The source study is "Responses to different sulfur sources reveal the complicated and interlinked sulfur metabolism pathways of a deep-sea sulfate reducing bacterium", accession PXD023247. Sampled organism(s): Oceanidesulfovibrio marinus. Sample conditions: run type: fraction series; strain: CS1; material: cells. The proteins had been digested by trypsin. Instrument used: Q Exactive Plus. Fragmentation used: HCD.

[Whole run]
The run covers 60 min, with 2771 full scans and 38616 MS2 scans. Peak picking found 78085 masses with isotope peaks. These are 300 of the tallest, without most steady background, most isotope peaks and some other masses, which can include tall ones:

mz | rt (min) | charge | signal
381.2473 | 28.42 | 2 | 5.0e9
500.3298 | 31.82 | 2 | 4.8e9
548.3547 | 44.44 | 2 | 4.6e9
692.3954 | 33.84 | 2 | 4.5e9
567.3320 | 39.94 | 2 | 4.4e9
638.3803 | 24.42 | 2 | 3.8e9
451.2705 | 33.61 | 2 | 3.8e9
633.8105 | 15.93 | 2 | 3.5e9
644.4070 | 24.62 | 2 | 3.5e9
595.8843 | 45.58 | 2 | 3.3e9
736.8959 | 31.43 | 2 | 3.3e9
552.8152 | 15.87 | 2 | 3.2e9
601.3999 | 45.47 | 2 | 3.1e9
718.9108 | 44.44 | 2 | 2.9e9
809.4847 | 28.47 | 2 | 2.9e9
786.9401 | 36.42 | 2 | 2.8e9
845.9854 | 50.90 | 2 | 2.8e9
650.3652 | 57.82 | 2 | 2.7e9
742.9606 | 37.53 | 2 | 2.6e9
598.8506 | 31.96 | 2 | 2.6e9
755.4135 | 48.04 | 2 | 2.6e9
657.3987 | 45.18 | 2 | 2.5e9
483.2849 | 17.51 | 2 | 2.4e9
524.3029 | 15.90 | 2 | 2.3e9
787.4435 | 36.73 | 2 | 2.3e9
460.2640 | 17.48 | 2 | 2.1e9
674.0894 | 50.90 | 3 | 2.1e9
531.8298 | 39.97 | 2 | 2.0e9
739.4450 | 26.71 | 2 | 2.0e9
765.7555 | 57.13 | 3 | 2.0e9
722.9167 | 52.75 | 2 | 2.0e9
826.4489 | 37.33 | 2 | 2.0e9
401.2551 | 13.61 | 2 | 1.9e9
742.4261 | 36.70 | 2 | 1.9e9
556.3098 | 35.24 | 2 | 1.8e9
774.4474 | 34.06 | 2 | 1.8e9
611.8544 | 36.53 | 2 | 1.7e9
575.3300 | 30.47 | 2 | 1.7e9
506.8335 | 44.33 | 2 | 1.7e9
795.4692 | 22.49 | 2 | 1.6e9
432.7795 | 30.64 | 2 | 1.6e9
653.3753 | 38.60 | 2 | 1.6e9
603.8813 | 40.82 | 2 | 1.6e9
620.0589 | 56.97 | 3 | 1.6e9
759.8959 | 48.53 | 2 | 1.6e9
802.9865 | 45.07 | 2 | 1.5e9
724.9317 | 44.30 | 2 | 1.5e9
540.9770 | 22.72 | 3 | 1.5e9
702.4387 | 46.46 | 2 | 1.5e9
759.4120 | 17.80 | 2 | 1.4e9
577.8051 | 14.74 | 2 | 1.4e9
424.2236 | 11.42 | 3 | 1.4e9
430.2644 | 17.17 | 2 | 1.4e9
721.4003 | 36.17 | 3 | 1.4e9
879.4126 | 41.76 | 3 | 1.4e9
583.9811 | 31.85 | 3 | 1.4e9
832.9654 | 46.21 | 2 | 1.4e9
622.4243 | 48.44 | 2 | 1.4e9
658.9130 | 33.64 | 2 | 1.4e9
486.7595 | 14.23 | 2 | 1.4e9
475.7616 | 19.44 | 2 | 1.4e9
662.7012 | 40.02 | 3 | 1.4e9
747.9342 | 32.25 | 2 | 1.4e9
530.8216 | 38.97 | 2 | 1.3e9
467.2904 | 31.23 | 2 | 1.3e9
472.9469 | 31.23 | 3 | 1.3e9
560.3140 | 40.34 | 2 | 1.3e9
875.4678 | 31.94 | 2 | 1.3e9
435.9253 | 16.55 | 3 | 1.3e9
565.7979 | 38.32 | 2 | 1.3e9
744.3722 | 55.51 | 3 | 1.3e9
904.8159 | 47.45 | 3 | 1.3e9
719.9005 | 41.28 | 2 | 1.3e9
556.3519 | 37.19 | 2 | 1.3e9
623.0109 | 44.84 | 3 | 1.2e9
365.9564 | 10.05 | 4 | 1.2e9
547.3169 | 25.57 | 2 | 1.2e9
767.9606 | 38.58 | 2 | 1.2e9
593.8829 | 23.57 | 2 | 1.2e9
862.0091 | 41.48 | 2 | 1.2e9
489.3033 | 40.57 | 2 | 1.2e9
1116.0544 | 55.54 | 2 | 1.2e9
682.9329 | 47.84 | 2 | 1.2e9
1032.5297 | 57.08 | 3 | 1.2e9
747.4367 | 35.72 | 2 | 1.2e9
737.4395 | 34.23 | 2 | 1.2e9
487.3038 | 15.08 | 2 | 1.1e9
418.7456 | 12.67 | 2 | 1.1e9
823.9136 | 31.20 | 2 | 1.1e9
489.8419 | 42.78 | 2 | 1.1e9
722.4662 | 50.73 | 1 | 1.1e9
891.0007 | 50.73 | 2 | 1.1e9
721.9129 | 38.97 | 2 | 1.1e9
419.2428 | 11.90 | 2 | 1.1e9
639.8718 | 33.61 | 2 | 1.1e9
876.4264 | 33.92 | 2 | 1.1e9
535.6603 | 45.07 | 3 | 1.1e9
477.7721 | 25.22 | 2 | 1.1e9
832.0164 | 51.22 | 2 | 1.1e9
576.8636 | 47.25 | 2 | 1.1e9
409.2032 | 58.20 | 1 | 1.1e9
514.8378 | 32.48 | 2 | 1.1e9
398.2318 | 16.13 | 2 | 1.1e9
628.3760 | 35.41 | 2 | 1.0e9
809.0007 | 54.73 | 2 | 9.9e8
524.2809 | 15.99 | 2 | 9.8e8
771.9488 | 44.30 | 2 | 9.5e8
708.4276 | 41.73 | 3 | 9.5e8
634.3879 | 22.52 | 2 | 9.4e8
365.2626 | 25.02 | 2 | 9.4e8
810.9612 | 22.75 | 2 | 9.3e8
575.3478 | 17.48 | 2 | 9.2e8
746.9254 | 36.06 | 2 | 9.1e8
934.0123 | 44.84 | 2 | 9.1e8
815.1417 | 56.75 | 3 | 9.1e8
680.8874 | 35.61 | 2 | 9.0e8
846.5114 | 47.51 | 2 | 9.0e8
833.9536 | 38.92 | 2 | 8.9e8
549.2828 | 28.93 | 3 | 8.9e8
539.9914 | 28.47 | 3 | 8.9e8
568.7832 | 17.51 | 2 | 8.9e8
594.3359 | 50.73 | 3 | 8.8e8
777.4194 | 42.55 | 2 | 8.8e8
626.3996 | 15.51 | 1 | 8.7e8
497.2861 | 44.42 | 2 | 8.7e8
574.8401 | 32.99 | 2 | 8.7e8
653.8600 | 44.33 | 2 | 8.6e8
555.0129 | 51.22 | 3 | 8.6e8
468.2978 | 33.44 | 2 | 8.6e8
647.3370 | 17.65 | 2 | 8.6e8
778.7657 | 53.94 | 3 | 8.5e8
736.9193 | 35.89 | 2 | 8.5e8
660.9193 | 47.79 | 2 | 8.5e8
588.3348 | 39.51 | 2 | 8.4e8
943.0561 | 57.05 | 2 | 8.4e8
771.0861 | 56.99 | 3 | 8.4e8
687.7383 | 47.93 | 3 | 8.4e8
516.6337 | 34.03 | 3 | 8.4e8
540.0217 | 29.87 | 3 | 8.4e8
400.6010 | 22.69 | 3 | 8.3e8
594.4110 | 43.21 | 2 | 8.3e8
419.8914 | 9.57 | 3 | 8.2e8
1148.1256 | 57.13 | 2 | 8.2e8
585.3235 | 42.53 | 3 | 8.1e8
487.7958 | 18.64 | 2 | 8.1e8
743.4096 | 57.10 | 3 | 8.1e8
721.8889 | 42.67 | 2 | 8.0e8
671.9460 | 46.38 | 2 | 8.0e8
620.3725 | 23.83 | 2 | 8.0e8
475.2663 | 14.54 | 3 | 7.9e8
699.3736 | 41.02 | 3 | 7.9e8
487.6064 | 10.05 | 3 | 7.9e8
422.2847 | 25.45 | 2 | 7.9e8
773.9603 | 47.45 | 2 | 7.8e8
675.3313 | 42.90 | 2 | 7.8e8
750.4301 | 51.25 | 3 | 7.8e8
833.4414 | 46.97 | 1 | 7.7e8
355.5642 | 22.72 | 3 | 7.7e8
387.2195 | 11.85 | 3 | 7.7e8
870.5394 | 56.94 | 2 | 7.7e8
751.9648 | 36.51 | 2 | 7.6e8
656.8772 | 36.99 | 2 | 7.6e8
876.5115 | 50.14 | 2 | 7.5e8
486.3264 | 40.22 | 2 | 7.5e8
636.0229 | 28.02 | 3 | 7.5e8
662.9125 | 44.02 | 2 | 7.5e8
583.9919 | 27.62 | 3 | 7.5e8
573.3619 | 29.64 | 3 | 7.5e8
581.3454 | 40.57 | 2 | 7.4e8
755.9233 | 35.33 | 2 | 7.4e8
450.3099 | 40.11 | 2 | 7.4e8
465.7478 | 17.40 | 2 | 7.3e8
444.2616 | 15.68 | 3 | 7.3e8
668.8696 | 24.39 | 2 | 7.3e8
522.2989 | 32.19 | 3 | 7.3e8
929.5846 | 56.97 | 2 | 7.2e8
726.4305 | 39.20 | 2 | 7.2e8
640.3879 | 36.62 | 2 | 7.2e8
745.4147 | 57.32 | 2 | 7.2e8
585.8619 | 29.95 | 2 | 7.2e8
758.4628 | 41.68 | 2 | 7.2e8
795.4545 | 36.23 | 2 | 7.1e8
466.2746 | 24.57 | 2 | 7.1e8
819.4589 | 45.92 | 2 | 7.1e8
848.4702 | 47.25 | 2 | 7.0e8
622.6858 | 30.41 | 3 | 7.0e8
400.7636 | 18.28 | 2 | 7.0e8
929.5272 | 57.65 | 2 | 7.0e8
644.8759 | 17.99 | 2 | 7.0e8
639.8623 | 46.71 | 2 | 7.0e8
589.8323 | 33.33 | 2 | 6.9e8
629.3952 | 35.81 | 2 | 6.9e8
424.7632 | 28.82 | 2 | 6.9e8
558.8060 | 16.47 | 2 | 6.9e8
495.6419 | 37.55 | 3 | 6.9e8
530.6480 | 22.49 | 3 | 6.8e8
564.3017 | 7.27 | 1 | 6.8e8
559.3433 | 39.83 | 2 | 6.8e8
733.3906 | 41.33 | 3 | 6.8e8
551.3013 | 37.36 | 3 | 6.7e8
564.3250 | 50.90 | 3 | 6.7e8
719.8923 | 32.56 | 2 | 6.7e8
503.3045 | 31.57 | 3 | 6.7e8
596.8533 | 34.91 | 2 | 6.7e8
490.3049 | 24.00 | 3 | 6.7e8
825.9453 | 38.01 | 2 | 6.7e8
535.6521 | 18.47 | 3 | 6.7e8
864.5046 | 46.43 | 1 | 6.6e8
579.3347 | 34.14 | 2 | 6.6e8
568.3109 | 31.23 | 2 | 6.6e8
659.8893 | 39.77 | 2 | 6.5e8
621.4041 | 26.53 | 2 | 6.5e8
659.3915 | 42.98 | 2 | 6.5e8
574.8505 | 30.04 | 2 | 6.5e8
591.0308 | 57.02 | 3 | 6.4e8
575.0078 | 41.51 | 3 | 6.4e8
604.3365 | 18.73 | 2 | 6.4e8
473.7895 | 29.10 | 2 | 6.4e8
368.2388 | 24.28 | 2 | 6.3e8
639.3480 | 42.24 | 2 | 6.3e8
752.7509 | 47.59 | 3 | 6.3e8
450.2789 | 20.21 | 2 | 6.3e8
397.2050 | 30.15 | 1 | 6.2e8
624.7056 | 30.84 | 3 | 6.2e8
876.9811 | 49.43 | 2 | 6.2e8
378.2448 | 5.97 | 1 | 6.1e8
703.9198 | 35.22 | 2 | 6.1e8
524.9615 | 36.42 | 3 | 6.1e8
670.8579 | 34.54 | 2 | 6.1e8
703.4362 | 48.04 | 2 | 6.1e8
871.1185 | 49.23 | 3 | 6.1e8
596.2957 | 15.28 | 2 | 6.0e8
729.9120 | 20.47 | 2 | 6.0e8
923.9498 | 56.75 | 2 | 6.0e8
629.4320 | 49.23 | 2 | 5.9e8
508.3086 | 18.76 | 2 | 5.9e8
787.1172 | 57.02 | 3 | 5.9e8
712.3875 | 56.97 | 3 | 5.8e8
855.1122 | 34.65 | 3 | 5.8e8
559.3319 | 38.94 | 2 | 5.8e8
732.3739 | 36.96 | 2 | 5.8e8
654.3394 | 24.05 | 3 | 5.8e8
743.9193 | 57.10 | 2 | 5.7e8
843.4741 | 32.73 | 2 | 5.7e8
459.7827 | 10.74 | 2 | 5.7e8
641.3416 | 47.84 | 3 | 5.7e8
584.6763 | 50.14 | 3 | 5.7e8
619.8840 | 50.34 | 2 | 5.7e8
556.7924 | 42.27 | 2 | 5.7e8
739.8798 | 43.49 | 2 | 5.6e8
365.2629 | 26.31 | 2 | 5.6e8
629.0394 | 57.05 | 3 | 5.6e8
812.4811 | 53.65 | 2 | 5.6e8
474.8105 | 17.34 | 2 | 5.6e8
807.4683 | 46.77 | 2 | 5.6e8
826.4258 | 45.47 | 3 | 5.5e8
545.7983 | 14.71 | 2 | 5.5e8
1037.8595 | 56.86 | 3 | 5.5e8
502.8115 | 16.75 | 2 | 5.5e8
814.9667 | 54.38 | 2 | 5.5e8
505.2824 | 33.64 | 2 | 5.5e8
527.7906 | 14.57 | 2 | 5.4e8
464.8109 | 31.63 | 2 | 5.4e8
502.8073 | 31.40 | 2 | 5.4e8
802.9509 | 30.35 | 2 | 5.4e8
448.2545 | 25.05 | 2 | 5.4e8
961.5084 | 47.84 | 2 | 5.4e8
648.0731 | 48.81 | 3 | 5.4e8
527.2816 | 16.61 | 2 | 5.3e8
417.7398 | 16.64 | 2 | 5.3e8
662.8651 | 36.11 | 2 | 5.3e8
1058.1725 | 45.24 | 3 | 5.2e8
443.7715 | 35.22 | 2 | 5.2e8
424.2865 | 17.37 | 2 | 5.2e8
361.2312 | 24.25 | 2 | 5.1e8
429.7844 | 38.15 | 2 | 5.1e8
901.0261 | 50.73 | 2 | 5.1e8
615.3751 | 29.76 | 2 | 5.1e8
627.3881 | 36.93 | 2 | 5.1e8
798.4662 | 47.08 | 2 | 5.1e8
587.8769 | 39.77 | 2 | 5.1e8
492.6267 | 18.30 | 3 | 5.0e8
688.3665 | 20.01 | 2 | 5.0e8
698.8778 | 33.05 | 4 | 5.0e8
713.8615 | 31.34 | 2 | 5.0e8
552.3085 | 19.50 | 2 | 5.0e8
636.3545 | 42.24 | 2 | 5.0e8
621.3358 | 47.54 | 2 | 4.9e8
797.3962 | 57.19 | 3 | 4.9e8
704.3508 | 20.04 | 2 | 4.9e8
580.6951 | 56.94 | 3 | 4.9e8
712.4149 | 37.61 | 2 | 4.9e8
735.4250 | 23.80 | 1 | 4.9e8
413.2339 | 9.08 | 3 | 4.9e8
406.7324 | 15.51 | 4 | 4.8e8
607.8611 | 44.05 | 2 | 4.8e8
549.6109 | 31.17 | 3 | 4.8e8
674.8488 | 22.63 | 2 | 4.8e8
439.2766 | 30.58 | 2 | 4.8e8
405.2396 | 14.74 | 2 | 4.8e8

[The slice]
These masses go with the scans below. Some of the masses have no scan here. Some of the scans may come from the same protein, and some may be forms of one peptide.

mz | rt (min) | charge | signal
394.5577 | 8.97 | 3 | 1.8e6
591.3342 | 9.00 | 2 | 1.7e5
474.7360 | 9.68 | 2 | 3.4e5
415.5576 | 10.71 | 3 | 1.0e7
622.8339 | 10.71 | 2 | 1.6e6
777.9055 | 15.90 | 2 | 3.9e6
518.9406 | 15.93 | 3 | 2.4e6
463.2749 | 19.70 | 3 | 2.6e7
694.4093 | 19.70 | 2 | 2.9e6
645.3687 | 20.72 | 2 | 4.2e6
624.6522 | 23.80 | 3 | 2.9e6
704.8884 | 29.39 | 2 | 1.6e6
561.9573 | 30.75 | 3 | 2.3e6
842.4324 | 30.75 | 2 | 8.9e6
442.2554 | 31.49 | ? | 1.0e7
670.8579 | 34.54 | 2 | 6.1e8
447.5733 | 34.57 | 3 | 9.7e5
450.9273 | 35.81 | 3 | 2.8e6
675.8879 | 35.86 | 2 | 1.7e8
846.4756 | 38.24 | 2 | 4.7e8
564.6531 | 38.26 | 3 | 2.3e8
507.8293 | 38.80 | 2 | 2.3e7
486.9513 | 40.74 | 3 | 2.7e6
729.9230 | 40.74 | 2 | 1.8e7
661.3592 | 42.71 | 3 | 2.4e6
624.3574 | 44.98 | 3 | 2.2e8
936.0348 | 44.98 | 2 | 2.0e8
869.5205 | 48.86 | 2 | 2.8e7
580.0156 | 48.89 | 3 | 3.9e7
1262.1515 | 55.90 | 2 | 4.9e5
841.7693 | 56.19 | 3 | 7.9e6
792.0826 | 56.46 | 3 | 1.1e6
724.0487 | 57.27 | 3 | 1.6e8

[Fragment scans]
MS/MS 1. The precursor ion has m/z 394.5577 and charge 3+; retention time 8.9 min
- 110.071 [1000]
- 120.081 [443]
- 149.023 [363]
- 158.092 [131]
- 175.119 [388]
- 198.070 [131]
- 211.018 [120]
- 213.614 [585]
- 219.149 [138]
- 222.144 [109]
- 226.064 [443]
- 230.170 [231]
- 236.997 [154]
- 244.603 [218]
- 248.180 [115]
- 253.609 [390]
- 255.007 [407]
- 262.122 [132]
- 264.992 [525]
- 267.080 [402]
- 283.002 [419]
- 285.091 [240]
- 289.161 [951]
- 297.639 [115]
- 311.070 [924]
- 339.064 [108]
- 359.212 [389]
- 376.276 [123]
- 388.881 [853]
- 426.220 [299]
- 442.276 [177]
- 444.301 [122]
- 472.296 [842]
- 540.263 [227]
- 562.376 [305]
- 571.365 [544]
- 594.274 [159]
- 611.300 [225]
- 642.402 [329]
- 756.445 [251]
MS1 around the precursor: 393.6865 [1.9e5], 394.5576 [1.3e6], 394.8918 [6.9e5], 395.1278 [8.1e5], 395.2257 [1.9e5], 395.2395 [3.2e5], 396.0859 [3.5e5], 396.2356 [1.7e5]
Fragment ions:
175.12,y1
289.16,y3
426.22,y4
213.61,y4 2+
540.26,y5
611.30,y6
359.21,b1
472.30,b2
571.37,b3
642.40,b4
756.45,b5
158.09,y1-NH3
262.12,y5-NH3 2+
594.27,y6-NH3
297.64,y6-NH3 2+
444.30,a2
388.88,parent-NH3 3+
110.07,immonium H
230.17,whole tag
Putative peptide: (tmt)-EIVANHGGR (99%)

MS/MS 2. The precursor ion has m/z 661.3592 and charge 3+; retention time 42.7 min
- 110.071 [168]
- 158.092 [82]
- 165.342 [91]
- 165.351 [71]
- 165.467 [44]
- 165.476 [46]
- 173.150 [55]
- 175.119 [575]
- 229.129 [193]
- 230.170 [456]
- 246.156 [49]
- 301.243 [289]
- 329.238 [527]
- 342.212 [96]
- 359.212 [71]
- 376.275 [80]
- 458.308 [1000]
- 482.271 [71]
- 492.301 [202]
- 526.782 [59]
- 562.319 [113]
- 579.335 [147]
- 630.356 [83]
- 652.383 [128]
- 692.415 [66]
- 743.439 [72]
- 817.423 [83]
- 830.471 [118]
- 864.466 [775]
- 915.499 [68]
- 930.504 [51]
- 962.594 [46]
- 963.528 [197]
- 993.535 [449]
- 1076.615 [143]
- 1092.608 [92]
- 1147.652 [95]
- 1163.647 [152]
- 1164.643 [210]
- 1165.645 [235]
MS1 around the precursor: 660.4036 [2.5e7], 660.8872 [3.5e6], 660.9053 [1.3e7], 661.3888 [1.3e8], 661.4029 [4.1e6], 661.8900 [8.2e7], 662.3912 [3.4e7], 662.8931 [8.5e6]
Fragment ions:
175.12,y1
817.42,y7
930.50,y8
915.50,b7
526.78,b8 2+
1165.65,b9
158.09,y1-NH3
110.07,immonium H
230.17,whole tag
Putative peptide: (tmt)-DEALSVAHLATMEPLR (35%)
Likely also present: (tmt)-VYSIGDVLAR [z=2] - y2 246.16, y4 458.31, b2 492.30, b3 579.34, y6 630.36, b4 692.42, y7 743.44, y8 830.47, b6 864.47, y9 993.54, b8 1076.62, b9 1147.65

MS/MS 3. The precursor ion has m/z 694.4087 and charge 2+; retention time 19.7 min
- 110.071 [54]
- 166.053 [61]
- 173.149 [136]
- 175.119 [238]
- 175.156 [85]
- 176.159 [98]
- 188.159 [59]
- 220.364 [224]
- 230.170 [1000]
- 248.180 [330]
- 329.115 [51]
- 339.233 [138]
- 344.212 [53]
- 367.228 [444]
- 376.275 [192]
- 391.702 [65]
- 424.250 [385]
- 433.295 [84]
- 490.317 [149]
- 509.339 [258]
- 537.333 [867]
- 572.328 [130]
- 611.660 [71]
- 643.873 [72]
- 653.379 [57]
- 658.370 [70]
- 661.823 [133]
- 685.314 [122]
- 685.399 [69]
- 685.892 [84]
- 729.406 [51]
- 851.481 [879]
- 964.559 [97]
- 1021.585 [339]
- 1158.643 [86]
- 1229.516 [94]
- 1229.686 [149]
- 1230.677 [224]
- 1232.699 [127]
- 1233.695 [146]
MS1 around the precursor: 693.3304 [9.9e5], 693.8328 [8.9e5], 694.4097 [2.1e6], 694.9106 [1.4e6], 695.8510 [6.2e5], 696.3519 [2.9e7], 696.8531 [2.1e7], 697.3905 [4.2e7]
Fragment ions:
376.28,y1
490.32,y2
653.38,y3
851.48,y5
964.56,y6
1021.59,y7
367.23,b1
424.25,b2
537.33,b3
339.23,a1
509.34,a3
685.40,parent-H2O 2+
685.89,parent-NH3 2+
110.07,immonium H
230.17,whole tag
Putative peptide: (tmt)-HGLPTYNK(tmt) (99%)

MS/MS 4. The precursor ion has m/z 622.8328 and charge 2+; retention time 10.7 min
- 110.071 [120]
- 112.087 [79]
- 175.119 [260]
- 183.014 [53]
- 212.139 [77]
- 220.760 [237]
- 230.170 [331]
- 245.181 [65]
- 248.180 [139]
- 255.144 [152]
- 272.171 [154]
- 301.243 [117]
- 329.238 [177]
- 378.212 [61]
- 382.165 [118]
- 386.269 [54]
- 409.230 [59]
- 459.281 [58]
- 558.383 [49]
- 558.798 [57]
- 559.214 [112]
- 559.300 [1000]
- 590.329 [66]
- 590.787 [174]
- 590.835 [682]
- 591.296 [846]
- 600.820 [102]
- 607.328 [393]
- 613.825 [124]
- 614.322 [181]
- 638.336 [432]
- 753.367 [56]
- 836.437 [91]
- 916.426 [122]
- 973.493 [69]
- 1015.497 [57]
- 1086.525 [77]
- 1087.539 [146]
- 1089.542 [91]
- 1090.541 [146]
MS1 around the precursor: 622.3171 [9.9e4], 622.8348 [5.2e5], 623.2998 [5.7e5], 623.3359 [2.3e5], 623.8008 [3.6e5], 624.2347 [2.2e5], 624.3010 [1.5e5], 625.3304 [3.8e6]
Fragment ions:
175.12,y1
272.17,y2
409.23,y3
638.34,y6
753.37,y7
916.43,y8
329.24,b1
607.33,b3
836.44,b6
973.49,b7
255.14,y2-NH3
301.24,a1
613.83,parent-H2O 2+
614.32,parent-NH3 2+
110.07,immonium H
112.09,immonium R-NH3
230.17,whole tag
Putative peptide: (tmt)-VYDAGTHPR (99%)

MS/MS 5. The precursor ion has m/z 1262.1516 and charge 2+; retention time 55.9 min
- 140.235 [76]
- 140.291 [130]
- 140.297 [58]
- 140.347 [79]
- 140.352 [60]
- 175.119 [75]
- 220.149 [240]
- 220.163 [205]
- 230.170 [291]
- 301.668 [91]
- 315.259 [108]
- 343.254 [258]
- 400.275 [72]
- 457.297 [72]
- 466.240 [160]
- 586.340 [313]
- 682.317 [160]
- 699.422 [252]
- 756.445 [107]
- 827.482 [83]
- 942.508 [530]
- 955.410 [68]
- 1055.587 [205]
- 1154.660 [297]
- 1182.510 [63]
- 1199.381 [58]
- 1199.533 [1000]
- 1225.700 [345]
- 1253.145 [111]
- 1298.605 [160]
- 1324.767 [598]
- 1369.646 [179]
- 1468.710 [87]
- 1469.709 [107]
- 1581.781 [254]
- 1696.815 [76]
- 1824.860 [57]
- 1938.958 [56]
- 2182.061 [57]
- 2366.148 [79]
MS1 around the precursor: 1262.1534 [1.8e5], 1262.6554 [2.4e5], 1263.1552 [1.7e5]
Fragment ions:
175.12,y1
466.24,y4
682.32,y6
955.41,y9
1199.53,y11
1298.61,y12
1369.65,y13
1468.71,y14
1581.78,y15
1696.82,y16
1824.86,y18
343.25,b1
400.28,b2
457.30,b3
586.34,b4
699.42,b5
756.45,b6
827.48,b7
942.51,b8
1055.59,b9
1154.66,b10
1225.70,b11
1324.77,b12
1182.51,y11-NH3
315.26,a1
1253.15,parent-H2O 2+
230.17,whole tag
1469.71,y14 iso1
Putative peptide: (tmt)-LGGELGADLVAVPFSGESESFGR (99%)

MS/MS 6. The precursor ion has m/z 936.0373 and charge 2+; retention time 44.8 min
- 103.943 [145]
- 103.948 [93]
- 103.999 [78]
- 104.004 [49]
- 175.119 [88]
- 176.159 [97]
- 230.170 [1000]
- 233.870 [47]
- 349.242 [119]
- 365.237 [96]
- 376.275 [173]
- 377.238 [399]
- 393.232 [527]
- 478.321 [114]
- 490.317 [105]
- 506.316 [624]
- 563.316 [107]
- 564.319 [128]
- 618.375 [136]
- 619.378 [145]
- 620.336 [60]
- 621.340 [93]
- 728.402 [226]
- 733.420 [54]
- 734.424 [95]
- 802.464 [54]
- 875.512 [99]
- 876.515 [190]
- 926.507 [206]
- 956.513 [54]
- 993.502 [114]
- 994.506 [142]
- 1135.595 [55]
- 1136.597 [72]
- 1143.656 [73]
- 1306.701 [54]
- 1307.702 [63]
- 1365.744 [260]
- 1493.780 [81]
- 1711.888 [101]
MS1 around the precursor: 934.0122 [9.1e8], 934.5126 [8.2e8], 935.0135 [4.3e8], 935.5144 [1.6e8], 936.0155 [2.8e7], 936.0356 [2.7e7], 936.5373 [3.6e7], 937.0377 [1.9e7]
Fragment ions:
175.12,y1
728.40,y7
956.51,y9
1365.74,y13
393.23,b1
506.32,b2
802.46,b5
1143.66,b8
365.24,a1
478.32,a2
230.17,whole tag
Putative peptide: (tmt)-YLPQAIVEPGNLTAR (90%)

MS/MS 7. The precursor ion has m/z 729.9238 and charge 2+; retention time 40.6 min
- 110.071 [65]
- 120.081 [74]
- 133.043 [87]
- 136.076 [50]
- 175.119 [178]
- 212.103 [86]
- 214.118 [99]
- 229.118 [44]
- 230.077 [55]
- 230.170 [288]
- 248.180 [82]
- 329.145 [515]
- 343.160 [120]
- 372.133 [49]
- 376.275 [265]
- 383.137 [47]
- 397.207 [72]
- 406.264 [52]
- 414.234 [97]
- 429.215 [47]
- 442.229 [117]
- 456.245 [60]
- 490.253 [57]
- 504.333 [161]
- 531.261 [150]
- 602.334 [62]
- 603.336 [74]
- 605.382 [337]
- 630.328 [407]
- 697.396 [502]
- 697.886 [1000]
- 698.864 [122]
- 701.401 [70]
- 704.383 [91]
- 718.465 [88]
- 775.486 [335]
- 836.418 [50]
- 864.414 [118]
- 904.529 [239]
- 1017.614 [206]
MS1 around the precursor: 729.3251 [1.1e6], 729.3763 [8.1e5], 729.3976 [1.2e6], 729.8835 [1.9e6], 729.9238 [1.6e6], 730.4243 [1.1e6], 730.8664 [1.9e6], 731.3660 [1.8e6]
Fragment ions:
376.28,y1
504.33,y2
605.38,y3
718.47,y4
775.49,y5
904.53,y6
1017.61,y7
214.12,b2
329.15,b3
442.23,b4
414.23,a4
343.16,int NDI
456.25,int NDIL
230.17,whole tag
Putative peptide: VNDILEGLTQK(tmt) (99%)

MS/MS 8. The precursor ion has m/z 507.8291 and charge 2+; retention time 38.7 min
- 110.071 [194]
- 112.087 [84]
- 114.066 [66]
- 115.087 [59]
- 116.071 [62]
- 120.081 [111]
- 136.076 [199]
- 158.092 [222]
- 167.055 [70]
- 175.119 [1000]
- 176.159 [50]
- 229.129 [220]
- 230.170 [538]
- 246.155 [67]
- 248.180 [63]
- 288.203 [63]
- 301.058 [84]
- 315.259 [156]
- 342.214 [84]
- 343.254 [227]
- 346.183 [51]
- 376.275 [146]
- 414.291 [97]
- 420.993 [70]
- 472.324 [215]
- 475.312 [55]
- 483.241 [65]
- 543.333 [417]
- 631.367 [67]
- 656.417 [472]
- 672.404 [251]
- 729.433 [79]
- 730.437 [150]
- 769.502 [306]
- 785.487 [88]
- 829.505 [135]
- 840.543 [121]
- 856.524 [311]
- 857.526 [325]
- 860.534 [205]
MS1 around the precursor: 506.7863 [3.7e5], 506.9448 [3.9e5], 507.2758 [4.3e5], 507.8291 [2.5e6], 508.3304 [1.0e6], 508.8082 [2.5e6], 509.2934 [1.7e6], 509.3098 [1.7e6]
Fragment ions:
175.12,y1
246.16,y2
472.32,y4
672.40,y6
343.25,b1
414.29,b2
543.33,b3
656.42,b4
769.50,b5
840.54,b6
158.09,y1-NH3
229.13,y2-NH3
342.21,y3-NH3
315.26,a1
112.09,immonium R-NH3
230.17,whole tag
Putative peptide: (tmt)-LAELIAR (70%) or (tmt)-IAEILAR (30%)
The sequence fits with Ile and with Leu.

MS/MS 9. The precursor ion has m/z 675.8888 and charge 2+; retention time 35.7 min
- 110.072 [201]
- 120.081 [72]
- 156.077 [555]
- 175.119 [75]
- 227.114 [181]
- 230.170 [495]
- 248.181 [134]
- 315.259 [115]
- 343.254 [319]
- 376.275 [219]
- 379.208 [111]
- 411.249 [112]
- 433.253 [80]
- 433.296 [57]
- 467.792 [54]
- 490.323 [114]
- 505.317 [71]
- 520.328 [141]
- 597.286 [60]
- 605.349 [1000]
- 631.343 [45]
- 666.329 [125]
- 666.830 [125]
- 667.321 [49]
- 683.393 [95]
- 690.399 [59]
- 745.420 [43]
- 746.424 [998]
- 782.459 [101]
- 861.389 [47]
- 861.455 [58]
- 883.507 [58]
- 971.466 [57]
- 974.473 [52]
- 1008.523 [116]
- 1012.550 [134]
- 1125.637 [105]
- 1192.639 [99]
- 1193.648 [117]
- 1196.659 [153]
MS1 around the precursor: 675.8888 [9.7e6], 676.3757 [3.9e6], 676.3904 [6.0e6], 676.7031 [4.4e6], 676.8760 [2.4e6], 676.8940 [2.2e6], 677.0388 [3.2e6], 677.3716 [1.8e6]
Fragment ions:
376.28,y1
433.30,y2
520.33,y3
746.42,y5
861.46,y6
1008.52,y7
343.25,b1
490.32,b2
605.35,b3
315.26,a1
120.08,immonium F
230.17,whole tag
Putative peptide: (tmt)-LFDPESGK(tmt) (99%)

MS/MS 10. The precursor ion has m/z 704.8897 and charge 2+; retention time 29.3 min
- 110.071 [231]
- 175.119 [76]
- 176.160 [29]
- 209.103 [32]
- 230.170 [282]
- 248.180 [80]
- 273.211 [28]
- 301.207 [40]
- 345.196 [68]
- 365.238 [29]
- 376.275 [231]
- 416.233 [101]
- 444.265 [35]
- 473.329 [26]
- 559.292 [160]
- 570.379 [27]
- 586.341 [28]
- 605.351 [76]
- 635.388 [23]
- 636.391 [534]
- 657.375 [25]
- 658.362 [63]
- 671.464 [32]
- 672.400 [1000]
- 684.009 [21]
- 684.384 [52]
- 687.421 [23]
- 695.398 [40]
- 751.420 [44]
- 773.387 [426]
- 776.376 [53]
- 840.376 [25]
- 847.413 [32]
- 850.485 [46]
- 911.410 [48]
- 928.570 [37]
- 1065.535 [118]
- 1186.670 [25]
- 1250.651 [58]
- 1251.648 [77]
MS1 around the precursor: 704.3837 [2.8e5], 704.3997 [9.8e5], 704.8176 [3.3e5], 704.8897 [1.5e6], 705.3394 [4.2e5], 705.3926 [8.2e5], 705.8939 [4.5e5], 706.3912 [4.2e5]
Fragment ions:
376.28,y1
636.39,y3
751.42,y4
850.49,y5
345.20,b1
444.27,b2
559.29,b3
658.36,b4
773.39,b5
230.17,whole tag
Putative peptide: (tmt)-DVDVDPYK(tmt) (99%)

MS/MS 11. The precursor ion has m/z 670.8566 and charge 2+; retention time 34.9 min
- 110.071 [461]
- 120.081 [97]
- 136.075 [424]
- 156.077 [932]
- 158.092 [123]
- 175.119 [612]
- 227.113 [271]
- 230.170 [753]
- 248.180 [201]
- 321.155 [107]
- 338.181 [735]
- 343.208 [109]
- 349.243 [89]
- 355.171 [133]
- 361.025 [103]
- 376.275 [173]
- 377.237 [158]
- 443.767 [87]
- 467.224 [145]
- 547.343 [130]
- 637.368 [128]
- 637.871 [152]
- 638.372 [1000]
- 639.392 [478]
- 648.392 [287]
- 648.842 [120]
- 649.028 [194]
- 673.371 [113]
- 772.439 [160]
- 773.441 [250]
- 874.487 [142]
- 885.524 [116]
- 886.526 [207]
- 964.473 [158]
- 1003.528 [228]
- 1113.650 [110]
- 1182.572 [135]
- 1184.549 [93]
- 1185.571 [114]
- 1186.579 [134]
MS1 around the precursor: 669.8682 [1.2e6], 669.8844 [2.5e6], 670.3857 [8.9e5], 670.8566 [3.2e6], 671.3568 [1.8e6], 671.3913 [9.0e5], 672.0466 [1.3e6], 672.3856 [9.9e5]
Fragment ions:
175.12,y1
338.18,y2
467.22,y3
964.47,y8
377.24,b1
547.34,b3
648.39,b4
874.49,b6
1003.53,b7
158.09,y1-NH3
321.16,y2-NH3
349.24,a1
120.08,immonium F
136.08,immonium Y
230.17,whole tag
Putative peptide: (tmt)-FGLTPEEYR (99%)

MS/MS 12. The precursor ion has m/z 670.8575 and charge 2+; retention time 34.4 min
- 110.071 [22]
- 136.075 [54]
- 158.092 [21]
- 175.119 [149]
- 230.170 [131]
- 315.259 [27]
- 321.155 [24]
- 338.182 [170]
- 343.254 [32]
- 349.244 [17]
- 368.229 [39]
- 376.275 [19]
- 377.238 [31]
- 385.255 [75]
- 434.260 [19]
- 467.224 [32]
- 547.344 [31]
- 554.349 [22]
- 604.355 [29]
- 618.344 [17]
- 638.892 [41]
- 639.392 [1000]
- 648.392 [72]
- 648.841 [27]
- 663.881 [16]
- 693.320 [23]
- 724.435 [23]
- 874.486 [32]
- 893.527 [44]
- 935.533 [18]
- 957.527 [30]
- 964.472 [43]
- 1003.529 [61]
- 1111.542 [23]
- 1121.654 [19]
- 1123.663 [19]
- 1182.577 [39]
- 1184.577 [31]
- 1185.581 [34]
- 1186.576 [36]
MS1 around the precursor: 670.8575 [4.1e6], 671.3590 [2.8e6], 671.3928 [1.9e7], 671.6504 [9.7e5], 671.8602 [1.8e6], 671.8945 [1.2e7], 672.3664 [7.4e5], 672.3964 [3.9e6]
The same precursor as scan 11. The peaks in common include scan 11's b3, b4, b6, b7, y1, y2, y3 and y8.
Fragment ions:
175.12,y1
338.18,y2
467.22,y3
693.32,y5
964.47,y8
377.24,b1
434.26,b2
547.34,b3
648.39,b4
874.49,b6
1003.53,b7
158.09,y1-NH3
321.16,y2-NH3
349.24,a1
136.08,immonium Y
230.17,whole tag
Putative peptide: (tmt)-FGLTPEEYR (99%)
Likely also present: (tmt)-LM(ox)QPLEPLR [z=2] - y3 385.26, b3 618.34, y6 724.44, b6 957.53

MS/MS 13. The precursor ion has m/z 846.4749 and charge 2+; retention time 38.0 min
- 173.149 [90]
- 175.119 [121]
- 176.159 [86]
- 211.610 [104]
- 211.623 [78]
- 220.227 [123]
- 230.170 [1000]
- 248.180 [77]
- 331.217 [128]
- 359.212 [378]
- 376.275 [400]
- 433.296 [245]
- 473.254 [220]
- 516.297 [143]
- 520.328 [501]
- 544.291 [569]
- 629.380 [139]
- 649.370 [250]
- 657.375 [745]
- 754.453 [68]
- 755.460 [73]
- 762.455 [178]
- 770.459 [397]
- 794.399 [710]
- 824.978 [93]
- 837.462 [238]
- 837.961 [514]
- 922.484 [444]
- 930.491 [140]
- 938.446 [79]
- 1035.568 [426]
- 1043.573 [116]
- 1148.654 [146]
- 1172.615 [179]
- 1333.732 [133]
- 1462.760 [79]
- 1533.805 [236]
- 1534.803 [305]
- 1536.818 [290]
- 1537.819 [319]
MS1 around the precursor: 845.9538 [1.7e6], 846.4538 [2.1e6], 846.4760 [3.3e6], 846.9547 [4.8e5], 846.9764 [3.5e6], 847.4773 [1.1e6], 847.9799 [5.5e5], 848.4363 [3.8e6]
Fragment ions:
376.28,y1
433.30,y2
520.33,y3
649.37,y4
762.46,y5
922.48,y6
1035.57,y7
1148.65,y8
1333.73,y10
359.21,b1
473.25,b2
544.29,b3
657.38,b4
770.46,b5
930.49,b6
1043.57,b7
1172.62,b8
331.22,a1
516.30,a3
629.38,a4
837.46,parent-H2O 2+
837.96,parent-NH3 2+
230.17,whole tag
Putative peptide: (tmt)-ENAIIC(cam)LESGK(tmt) (99%)

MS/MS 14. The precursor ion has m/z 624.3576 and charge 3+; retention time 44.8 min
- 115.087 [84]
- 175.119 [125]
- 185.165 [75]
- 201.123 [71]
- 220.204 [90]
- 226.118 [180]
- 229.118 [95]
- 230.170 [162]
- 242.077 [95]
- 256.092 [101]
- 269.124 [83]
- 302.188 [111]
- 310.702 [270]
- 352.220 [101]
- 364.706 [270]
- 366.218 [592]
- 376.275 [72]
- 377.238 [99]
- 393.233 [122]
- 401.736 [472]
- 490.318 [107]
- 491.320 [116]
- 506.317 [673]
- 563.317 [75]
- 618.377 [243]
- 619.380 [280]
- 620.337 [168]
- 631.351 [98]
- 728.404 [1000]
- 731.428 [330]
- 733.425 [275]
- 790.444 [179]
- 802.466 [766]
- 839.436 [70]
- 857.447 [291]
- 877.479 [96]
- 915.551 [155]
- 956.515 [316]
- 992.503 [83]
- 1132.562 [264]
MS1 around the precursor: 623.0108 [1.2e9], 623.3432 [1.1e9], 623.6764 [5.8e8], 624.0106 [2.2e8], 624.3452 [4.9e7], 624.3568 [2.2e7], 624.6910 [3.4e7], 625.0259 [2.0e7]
The same neutral mass as scan 6, at another charge and at about the same time. The peaks in common include that scan's b1, b2, b5, y1, y7 and y9.
Fragment ions:
175.12,y1
631.35,y6
728.40,y7
364.71,y7 2+
857.45,y8
956.52,y9
393.23,b1
506.32,b2
731.43,b4
802.47,b5
915.55,b6
839.44,y8-H2O
201.12,int VE-CO
226.12,int PQ
229.12,int VE
269.12,int PGN
230.17,whole tag
Putative peptide: (tmt)-YLPQAIVEPGNLTAR (99%)
Likely also present: (tmt)-FWGLGSDGTVGANK(tmt) [z=3] - y1 376.28, y2 490.32, b2 563.32, y4 618.38, b3 620.34, b4 733.43, b5 790.44, b6 877.48, b7 992.50

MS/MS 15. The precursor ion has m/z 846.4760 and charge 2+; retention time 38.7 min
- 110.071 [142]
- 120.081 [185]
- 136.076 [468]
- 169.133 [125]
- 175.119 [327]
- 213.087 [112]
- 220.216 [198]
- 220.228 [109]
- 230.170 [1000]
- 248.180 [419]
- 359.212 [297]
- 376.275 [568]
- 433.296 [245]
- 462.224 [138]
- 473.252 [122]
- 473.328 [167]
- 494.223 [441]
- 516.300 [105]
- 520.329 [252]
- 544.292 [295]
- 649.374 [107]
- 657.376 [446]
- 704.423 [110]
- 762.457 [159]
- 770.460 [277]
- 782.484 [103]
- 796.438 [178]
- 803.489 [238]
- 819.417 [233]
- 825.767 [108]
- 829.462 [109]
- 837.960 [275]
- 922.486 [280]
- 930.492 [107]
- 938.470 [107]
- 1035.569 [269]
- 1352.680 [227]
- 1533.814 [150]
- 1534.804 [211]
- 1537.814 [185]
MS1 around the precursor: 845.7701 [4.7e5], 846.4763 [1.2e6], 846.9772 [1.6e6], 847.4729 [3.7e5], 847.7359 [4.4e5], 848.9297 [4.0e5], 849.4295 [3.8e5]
The same precursor as scan 13. Recurring here: that scan's b6, y1, y2, y3, y4, y5, y6 and y7.
Fragment ions:
376.28,y1
433.30,y2
520.33,y3
649.37,y4
762.46,y5
922.49,y6
1035.57,y7
359.21,b1
473.25,b2
544.29,b3
657.38,b4
770.46,b5
930.49,b6
516.30,a3
837.96,parent-NH3 2+
230.17,whole tag
Putative peptide: (tmt)-ENAIIC(cam)LESGK(tmt) (99%)

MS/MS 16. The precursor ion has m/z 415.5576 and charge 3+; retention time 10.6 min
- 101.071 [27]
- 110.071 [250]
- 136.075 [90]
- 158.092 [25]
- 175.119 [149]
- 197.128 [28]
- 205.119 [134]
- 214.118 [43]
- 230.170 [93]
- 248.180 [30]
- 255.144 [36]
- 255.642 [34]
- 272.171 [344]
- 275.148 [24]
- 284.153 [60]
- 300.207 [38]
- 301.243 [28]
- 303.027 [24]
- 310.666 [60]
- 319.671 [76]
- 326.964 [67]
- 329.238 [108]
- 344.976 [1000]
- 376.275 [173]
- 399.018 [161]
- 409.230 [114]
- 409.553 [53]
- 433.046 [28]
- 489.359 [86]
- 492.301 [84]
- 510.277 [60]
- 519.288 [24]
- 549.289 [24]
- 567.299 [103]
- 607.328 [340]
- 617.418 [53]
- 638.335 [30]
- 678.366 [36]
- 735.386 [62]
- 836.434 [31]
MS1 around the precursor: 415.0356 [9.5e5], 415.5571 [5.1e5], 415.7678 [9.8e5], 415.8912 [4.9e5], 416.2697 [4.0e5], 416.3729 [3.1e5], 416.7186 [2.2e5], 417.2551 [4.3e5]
The same neutral mass as scan 4, in a different charge state and at about the same time. Recurring here: scan 4's b1, b3, b6, y1, y2, y3 and y6.
Fragment ions:
175.12,y1
272.17,y2
409.23,y3
205.12,y3 2+
510.28,y4
255.64,y4 2+
567.30,y5
284.15,y5 2+
638.34,y6
319.67,y6 2+
329.24,b1
492.30,b2
607.33,b3
678.37,b4
735.39,b5
836.43,b6
158.09,y1-NH3
255.14,y2-NH3
549.29,y5-H2O
275.15,y5-H2O 2+
310.67,y6-H2O 2+
301.24,a1
409.55,parent-H2O 3+
110.07,immonium H
136.08,immonium Y
230.17,whole tag
Putative peptide: (tmt)-VYDAGTHPR (99%)

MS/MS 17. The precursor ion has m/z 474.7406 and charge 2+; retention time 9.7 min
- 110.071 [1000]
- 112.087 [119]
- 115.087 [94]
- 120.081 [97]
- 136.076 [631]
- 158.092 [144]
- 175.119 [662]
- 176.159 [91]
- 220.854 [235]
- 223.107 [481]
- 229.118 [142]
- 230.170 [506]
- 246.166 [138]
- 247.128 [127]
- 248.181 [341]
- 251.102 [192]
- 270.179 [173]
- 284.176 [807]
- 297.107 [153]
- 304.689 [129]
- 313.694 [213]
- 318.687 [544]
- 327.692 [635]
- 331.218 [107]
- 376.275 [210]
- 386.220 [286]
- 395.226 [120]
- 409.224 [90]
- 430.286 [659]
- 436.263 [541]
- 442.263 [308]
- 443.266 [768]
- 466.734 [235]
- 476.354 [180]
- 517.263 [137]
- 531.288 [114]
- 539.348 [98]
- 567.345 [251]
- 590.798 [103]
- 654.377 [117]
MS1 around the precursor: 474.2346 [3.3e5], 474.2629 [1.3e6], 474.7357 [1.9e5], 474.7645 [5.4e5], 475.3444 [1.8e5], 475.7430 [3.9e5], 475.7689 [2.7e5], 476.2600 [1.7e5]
Fragment ions: no ion series assigned
Putative peptide: no reliable match

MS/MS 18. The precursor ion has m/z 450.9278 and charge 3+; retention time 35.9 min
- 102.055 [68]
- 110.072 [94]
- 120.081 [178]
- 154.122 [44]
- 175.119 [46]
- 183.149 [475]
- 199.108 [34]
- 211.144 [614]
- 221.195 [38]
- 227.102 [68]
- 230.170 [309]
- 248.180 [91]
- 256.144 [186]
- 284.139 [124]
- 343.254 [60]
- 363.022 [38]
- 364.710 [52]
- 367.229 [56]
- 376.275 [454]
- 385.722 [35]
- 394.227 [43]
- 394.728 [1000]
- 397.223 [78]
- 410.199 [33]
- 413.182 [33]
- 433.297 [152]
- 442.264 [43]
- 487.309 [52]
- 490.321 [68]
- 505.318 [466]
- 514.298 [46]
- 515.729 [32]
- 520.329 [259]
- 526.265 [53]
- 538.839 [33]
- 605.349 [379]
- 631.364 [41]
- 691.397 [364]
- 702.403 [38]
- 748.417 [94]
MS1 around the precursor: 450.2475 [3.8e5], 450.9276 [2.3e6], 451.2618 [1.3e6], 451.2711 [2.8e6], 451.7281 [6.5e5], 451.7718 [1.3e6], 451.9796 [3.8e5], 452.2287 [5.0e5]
The same neutral mass as scan 9, in a different charge state and at about the same time. The peaks in common include that scan's b1, b2, b3, y1, y2 and y3.
Fragment ions:
376.28,y1
433.30,y2
520.33,y3
343.25,b1
490.32,b2
605.35,b3
702.40,b4
631.36,y4-H2O
364.71,y5-H2O 2+
102.06,immonium E
120.08,immonium F
230.17,whole tag
Putative peptide: (tmt)-LFDPESGK(tmt) (99%)

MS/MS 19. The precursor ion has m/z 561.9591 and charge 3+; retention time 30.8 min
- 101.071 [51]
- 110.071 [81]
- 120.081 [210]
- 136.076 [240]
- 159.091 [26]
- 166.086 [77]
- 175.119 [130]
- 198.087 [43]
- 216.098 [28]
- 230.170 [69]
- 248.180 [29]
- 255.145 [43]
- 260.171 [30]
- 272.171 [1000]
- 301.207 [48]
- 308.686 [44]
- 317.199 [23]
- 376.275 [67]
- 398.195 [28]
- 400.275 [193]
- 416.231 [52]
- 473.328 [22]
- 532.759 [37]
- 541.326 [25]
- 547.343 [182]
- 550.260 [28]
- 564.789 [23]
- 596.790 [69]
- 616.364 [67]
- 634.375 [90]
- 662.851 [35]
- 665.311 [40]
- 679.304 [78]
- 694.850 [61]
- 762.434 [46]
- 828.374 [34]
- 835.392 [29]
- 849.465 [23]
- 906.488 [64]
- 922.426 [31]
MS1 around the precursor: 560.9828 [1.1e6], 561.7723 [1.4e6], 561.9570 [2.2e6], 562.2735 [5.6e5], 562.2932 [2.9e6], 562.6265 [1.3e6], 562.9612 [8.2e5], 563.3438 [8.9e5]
Fragment ions:
175.12,y1
272.17,y2
550.26,y4
679.30,y5
835.39,y7
922.43,y8
301.21,b1
400.28,b2
547.34,b3
634.38,b4
762.43,b5
849.47,b6
906.49,b7
255.15,y2-NH3
616.36,b4-H2O
198.09,int SQ-H2O
216.10,int SQ
101.07,immonium Q
120.08,immonium F
136.08,immonium Y
230.17,whole tag
Putative peptide: (tmt)-AVFSQSGVEYDPR (99%)

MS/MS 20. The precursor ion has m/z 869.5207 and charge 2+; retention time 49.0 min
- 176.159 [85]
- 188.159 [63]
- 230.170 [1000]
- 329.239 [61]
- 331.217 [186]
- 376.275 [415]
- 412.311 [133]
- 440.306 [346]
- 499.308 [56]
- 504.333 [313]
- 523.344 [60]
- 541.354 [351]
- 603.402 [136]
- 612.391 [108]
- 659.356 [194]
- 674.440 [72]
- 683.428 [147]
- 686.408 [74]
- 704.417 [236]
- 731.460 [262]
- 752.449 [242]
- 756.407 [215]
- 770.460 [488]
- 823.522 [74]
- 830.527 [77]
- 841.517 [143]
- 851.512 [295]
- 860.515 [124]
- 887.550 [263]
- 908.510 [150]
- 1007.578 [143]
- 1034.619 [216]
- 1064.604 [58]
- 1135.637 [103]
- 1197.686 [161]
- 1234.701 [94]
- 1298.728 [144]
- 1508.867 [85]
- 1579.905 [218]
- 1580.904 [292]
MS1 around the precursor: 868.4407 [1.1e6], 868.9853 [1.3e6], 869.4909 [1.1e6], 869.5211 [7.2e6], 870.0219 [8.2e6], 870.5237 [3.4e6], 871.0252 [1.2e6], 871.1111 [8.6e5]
Fragment ions:
376.28,y1
504.33,y2
603.40,y3
674.44,y4
731.46,y5
830.53,y6
887.55,y7
1034.62,y8
1197.69,y9
1298.73,y10
440.31,b2
541.35,b3
704.42,b4
908.51,b6
1007.58,b7
1064.60,b8
1135.64,b9
1234.70,b10
523.34,b3-H2O
686.41,b4-H2O
412.31,a2
860.52,parent-H2O 2+
230.17,whole tag
Putative peptide: (tmt)-PLTYFGVGAVQK(tmt) (99%)

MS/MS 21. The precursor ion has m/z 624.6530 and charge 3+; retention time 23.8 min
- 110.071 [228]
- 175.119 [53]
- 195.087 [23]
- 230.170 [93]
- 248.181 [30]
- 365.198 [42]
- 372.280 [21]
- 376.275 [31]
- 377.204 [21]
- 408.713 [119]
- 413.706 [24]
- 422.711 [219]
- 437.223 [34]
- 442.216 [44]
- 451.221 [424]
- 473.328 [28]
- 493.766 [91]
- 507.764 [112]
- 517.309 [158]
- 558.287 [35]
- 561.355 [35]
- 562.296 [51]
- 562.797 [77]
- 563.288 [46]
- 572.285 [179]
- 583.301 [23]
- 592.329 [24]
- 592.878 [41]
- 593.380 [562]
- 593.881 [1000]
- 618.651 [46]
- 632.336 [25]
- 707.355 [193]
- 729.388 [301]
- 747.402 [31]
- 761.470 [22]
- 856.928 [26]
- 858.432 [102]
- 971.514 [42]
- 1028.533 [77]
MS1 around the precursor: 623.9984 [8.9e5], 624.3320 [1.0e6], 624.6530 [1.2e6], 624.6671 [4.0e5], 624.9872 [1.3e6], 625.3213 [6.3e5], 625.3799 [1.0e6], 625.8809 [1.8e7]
Fragment ions:
175.12,y1
517.31,y5
632.34,y6
729.39,y7
365.20,y7 2+
858.43,y8
971.51,y9
1028.53,y10
583.30,y11 2+
592.33,b3
707.36,b4
422.71,b5 2+
451.22,b6 2+
507.76,b7 2+
572.29,b8 2+
413.71,b5-H2O 2+
442.22,b6-H2O 2+
618.65,parent-H2O 3+
195.09,int HG
110.07,immonium H
230.17,whole tag
Putative peptide: (tmt)-YQADHGLEPDGLATR (99%)

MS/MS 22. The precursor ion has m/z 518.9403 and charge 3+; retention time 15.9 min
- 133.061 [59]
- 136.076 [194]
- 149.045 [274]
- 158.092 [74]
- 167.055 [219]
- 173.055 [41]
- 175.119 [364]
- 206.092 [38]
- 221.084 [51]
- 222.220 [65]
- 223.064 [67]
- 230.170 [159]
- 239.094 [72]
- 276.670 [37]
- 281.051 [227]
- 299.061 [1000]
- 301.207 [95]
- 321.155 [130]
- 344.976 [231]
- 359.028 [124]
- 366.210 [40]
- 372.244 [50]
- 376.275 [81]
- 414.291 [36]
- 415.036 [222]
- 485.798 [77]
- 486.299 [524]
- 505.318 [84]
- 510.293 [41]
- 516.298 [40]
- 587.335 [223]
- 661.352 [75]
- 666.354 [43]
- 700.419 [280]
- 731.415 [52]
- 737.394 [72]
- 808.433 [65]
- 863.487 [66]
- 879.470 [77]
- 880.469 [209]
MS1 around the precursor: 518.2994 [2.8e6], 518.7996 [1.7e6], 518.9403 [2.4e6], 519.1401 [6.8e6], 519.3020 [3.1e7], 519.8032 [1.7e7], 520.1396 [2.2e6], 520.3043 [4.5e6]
Fragment ions:
376.28,y1
505.32,y2
301.21,b1
414.29,b2
661.35,b4
230.17,whole tag
Putative peptide: (tmt)-AIC(cam)SGQGM(ox)EK(tmt) (90%)

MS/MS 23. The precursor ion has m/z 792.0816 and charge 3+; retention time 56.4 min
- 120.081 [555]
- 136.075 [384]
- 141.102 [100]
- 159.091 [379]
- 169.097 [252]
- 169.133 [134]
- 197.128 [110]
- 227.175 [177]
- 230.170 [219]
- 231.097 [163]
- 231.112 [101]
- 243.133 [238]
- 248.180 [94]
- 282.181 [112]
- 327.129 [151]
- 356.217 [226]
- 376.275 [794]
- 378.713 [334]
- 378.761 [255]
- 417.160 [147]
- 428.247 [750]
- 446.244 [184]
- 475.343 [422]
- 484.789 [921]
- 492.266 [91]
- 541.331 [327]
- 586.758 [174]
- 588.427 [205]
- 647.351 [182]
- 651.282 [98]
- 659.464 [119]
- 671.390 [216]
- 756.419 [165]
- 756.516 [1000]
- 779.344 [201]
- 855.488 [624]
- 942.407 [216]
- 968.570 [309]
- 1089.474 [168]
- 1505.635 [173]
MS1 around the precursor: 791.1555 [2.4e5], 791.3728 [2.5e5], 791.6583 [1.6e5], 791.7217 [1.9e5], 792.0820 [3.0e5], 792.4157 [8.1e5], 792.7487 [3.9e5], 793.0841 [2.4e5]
Fragment ions:
376.28,y1
475.34,y2
588.43,y3
659.46,y4
756.52,y5
378.76,y5 2+
446.24,b2
779.34,b5
942.41,b6
1089.47,b7
1505.64,b11
141.10,int PA-CO
169.10,int PA
231.10,int TE
282.18,int IPA
417.16,int TEAD
120.08,immonium F
136.08,immonium Y
230.17,whole tag
Putative peptide: (tmt)-TDMSDYFTEADIPALVK(tmt) (99%)

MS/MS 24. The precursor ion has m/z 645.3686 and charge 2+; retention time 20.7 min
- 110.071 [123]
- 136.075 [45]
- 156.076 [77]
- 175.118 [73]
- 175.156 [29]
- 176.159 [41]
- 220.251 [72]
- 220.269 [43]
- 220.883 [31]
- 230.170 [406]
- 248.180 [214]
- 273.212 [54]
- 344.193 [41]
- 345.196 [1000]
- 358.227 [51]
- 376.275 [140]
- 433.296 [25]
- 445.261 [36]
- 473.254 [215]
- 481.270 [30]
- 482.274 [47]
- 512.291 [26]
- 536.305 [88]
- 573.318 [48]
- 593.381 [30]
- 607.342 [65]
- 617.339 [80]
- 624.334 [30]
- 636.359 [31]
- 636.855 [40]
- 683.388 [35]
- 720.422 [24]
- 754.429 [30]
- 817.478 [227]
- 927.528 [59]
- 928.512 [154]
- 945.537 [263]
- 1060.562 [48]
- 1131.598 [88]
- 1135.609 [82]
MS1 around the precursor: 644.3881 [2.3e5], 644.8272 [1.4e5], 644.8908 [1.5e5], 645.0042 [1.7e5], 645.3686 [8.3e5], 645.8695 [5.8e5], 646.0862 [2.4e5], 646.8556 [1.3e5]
Fragment ions:
376.28,y1
536.31,y2
607.34,y3
720.42,y4
817.48,y5
945.54,y6
345.20,b1
473.25,b2
683.39,b4
754.43,b5
928.51,y6-NH3
445.26,a2
636.36,parent-H2O 2+
636.86,parent-NH3 2+
230.17,whole tag
Putative peptide: (tmt)-N(deam)QPLAC(cam)K(tmt) (99%)

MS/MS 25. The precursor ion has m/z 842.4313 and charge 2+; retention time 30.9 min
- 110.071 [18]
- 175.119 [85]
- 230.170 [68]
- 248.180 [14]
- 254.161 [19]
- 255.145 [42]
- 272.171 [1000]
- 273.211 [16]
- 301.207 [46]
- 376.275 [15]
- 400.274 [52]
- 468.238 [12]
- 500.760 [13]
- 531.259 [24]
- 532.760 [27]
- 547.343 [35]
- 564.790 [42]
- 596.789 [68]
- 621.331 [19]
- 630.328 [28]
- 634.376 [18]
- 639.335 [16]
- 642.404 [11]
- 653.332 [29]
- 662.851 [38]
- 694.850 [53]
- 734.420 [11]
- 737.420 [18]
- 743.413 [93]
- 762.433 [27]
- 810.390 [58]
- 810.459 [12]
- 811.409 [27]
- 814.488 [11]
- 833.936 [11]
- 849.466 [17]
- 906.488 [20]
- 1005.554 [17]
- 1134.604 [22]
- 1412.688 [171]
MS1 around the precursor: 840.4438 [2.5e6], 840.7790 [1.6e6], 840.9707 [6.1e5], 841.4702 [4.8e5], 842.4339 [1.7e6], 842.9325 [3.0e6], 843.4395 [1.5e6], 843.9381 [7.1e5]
The same neutral mass as scan 19, at another charge and at about the same time. The peaks in common include that scan's b2, b3, b4, b5, b6, b7, y1 and y2.
Fragment ions:
175.12,y1
272.17,y2
301.21,b1
400.27,b2
547.34,b3
634.38,b4
762.43,b5
849.47,b6
906.49,b7
1005.55,b8
1134.60,b9
1412.69,b11
254.16,y2-H2O
255.15,y2-NH3
273.21,a1
230.17,whole tag
Putative peptide: (tmt)-AVFSQSGVEYDPR (99%)

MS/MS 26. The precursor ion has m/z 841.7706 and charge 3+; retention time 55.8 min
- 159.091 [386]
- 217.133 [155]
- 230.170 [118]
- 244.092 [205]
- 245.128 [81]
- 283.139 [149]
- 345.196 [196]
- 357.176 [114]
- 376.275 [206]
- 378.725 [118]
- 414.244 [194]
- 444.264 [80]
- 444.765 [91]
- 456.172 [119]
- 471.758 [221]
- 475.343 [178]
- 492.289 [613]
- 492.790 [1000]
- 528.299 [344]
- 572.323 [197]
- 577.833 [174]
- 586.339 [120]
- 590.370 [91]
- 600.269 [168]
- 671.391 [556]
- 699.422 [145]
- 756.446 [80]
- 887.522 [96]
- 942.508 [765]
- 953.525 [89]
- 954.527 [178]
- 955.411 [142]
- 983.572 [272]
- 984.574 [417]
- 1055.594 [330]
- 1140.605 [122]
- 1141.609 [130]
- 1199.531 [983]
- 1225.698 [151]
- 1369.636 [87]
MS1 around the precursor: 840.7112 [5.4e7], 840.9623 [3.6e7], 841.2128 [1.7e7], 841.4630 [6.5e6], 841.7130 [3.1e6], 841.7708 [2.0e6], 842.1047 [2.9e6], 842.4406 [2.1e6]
Same neutral mass as scan 5, in a different charge state and at about the same time. Recurring here: scan 5's b5, b6, b8, b9, b11, y9, y11 and y13.
Fragment ions:
955.41,y9
1199.53,y11
600.27,y11 2+
1369.64,y13
586.34,b4
699.42,b5
756.45,b6
942.51,b8
1055.59,b9
1225.70,b11
244.09,int GGE
357.18,int GGEL
230.17,whole tag
Putative peptide: (tmt)-LGGELGADLVAVPFSGESESFGR (90%)

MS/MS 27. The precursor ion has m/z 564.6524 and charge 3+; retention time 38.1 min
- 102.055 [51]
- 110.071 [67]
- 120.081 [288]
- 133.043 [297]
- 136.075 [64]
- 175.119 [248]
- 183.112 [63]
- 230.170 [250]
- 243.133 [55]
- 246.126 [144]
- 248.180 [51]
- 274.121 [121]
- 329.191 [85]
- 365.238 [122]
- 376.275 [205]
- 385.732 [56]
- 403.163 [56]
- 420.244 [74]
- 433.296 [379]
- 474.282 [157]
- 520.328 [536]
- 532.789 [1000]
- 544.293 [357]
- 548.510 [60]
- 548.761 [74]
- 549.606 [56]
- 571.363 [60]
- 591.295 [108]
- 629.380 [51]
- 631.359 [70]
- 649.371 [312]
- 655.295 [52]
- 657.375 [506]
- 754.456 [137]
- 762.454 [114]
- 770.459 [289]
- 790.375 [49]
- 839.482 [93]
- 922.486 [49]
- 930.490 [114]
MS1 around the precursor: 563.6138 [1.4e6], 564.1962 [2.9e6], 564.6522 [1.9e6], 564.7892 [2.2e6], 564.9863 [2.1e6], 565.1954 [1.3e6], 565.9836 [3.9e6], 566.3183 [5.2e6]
Same neutral mass as scan 13, at another charge and at about the same time. Recurring here: scan 13's b5, b6, y1, y2, y3, y4, y5 and y6.
Fragment ions:
376.28,y1
433.30,y2
520.33,y3
649.37,y4
762.45,y5
922.49,y6
544.29,b3
657.38,b4
770.46,b5
930.49,b6
631.36,y4-H2O
629.38,a4
243.13,int LE
246.13,int IC(cam)-CO
274.12,int IC(cam)
403.16,int C(cam)LE
102.06,immonium E
133.04,immonium C(cam)
230.17,whole tag
Putative peptide: (tmt)-ENAIIC(cam)LESGK(tmt) (99%)

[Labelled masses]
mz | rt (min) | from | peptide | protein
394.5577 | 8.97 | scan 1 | (tmt)-EIVANHGGR | prsK
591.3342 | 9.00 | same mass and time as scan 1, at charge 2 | (tmt)-EIVANHGGR | prsK
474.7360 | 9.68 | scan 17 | no label | -
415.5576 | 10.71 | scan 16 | (tmt)-VYDAGTHPR | Peptidoglycan binding domain-containing protein (A0ABX6NE79)
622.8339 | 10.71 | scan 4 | (tmt)-VYDAGTHPR | Peptidoglycan binding domain-containing protein (A0ABX6NE79)
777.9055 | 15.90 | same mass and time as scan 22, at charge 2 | (tmt)-AIC(cam)SGQGM(ox)EK(tmt) | hisA
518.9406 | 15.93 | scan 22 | (tmt)-AIC(cam)SGQGM(ox)EK(tmt) | hisA
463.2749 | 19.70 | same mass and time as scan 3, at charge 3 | (tmt)-HGLPTYNK(tmt) | Fructose-bisphosphate aldolase (A0ABX6NHT3)
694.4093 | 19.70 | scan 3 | (tmt)-HGLPTYNK(tmt) | Fructose-bisphosphate aldolase (A0ABX6NHT3)
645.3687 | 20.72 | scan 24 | (tmt)-N(deam)QPLAC(cam)K(tmt) | Transcriptional regulator (A0A6P1ZHX4)
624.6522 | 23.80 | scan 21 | (tmt)-YQADHGLEPDGLATR | Peptidoglycan binding domain-containing protein (A0ABX6NE79)
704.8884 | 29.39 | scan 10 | (tmt)-DVDVDPYK(tmt) | EAL domain-containing protein (A0ABX6NII4)
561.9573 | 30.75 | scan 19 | (tmt)-AVFSQSGVEYDPR | Peptidoglycan binding domain-containing protein (A0ABX6NE79)
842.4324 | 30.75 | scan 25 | (tmt)-AVFSQSGVEYDPR | Peptidoglycan binding domain-containing protein (A0ABX6NE79)
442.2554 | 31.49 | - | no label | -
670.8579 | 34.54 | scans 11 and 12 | (tmt)-FGLTPEEYR | Transcriptional regulator (A0A6P1ZHX4)
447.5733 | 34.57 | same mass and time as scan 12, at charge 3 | (tmt)-FGLTPEEYR | Transcriptional regulator (A0A6P1ZHX4)
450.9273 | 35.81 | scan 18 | (tmt)-LFDPESGK(tmt) | Fructose-bisphosphate aldolase (A0ABX6NHT3)
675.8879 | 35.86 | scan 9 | (tmt)-LFDPESGK(tmt) | Fructose-bisphosphate aldolase (A0ABX6NHT3)
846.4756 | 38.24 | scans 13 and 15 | (tmt)-ENAIIC(cam)LESGK(tmt) | Transcriptional regulator (A0A6P1ZHX4)
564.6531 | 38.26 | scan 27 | (tmt)-ENAIIC(cam)LESGK(tmt) | Transcriptional regulator (A0A6P1ZHX4)
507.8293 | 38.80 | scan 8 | (tmt)-LAELIAR (I or L uncertain) | prsK
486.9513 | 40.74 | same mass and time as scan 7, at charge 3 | VNDILEGLTQK(tmt) | Alcohol dehydrogenase (A0A6P1ZLB7)
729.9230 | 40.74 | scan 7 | VNDILEGLTQK(tmt) | Alcohol dehydrogenase (A0A6P1ZLB7)
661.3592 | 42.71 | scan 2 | (tmt)-DEALSVAHLATMEPLR (only a guess) | EAL domain-containing protein (A0ABX6NII4), if the peptide is right
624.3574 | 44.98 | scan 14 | (tmt)-YLPQAIVEPGNLTAR | Alcohol dehydrogenase (A0A6P1ZLB7)
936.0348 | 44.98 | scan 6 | (tmt)-YLPQAIVEPGNLTAR | Alcohol dehydrogenase (A0A6P1ZLB7)
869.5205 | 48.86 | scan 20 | (tmt)-PLTYFGVGAVQK(tmt) | Alcohol dehydrogenase (A0A6P1ZLB7)
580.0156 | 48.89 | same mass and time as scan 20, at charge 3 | (tmt)-PLTYFGVGAVQK(tmt) | Alcohol dehydrogenase (A0A6P1ZLB7)
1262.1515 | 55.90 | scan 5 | (tmt)-LGGELGADLVAVPFSGESESFGR | Fructose-bisphosphate aldolase (A0ABX6NHT3)
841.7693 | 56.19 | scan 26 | (tmt)-LGGELGADLVAVPFSGESESFGR | Fructose-bisphosphate aldolase (A0ABX6NHT3)
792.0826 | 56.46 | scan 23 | (tmt)-TDMSDYFTEADIPALVK(tmt) | Alcohol dehydrogenase (A0A6P1ZLB7)
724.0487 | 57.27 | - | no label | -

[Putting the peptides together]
- Scans 1 and 8: 2 peptides of histidine kinase (prsK, A0A6P1ZAJ3). These scans cover residues 401-407 and 654-662 of its 699 residues.
- Scans 3, 5, 9, 18 and 26: 3 peptides of Fructose-bisphosphate aldolase (E8L03_15230, A0ABX6NHT3). These scans cover residues 11-18, 84-91 and 166-188 of its 253 residues.
- Scans 4, 16, 19, 21 and 25: 3 peptides of Peptidoglycan binding domain-containing protein (E8L03_08195, A0ABX6NE79). These scans cover residues 60-72, 123-137 and 163-171 of its 670 residues.
- Scans 6, 7, 14, 20 and 23: 4 peptides of Alcohol dehydrogenase (DQK91_04400, A0A6P1ZLB7). These scans cover residues 21-43, 241-255 and 352-368 of its 400 residues.
- Scans 11, 12, 13, 15, 24 and 27: 3 peptides of Transcriptional regulator (DQK91_08615, A0A6P1ZHX4). These scans cover residues 66-76, 89-97 and 105-111 of its 133 residues.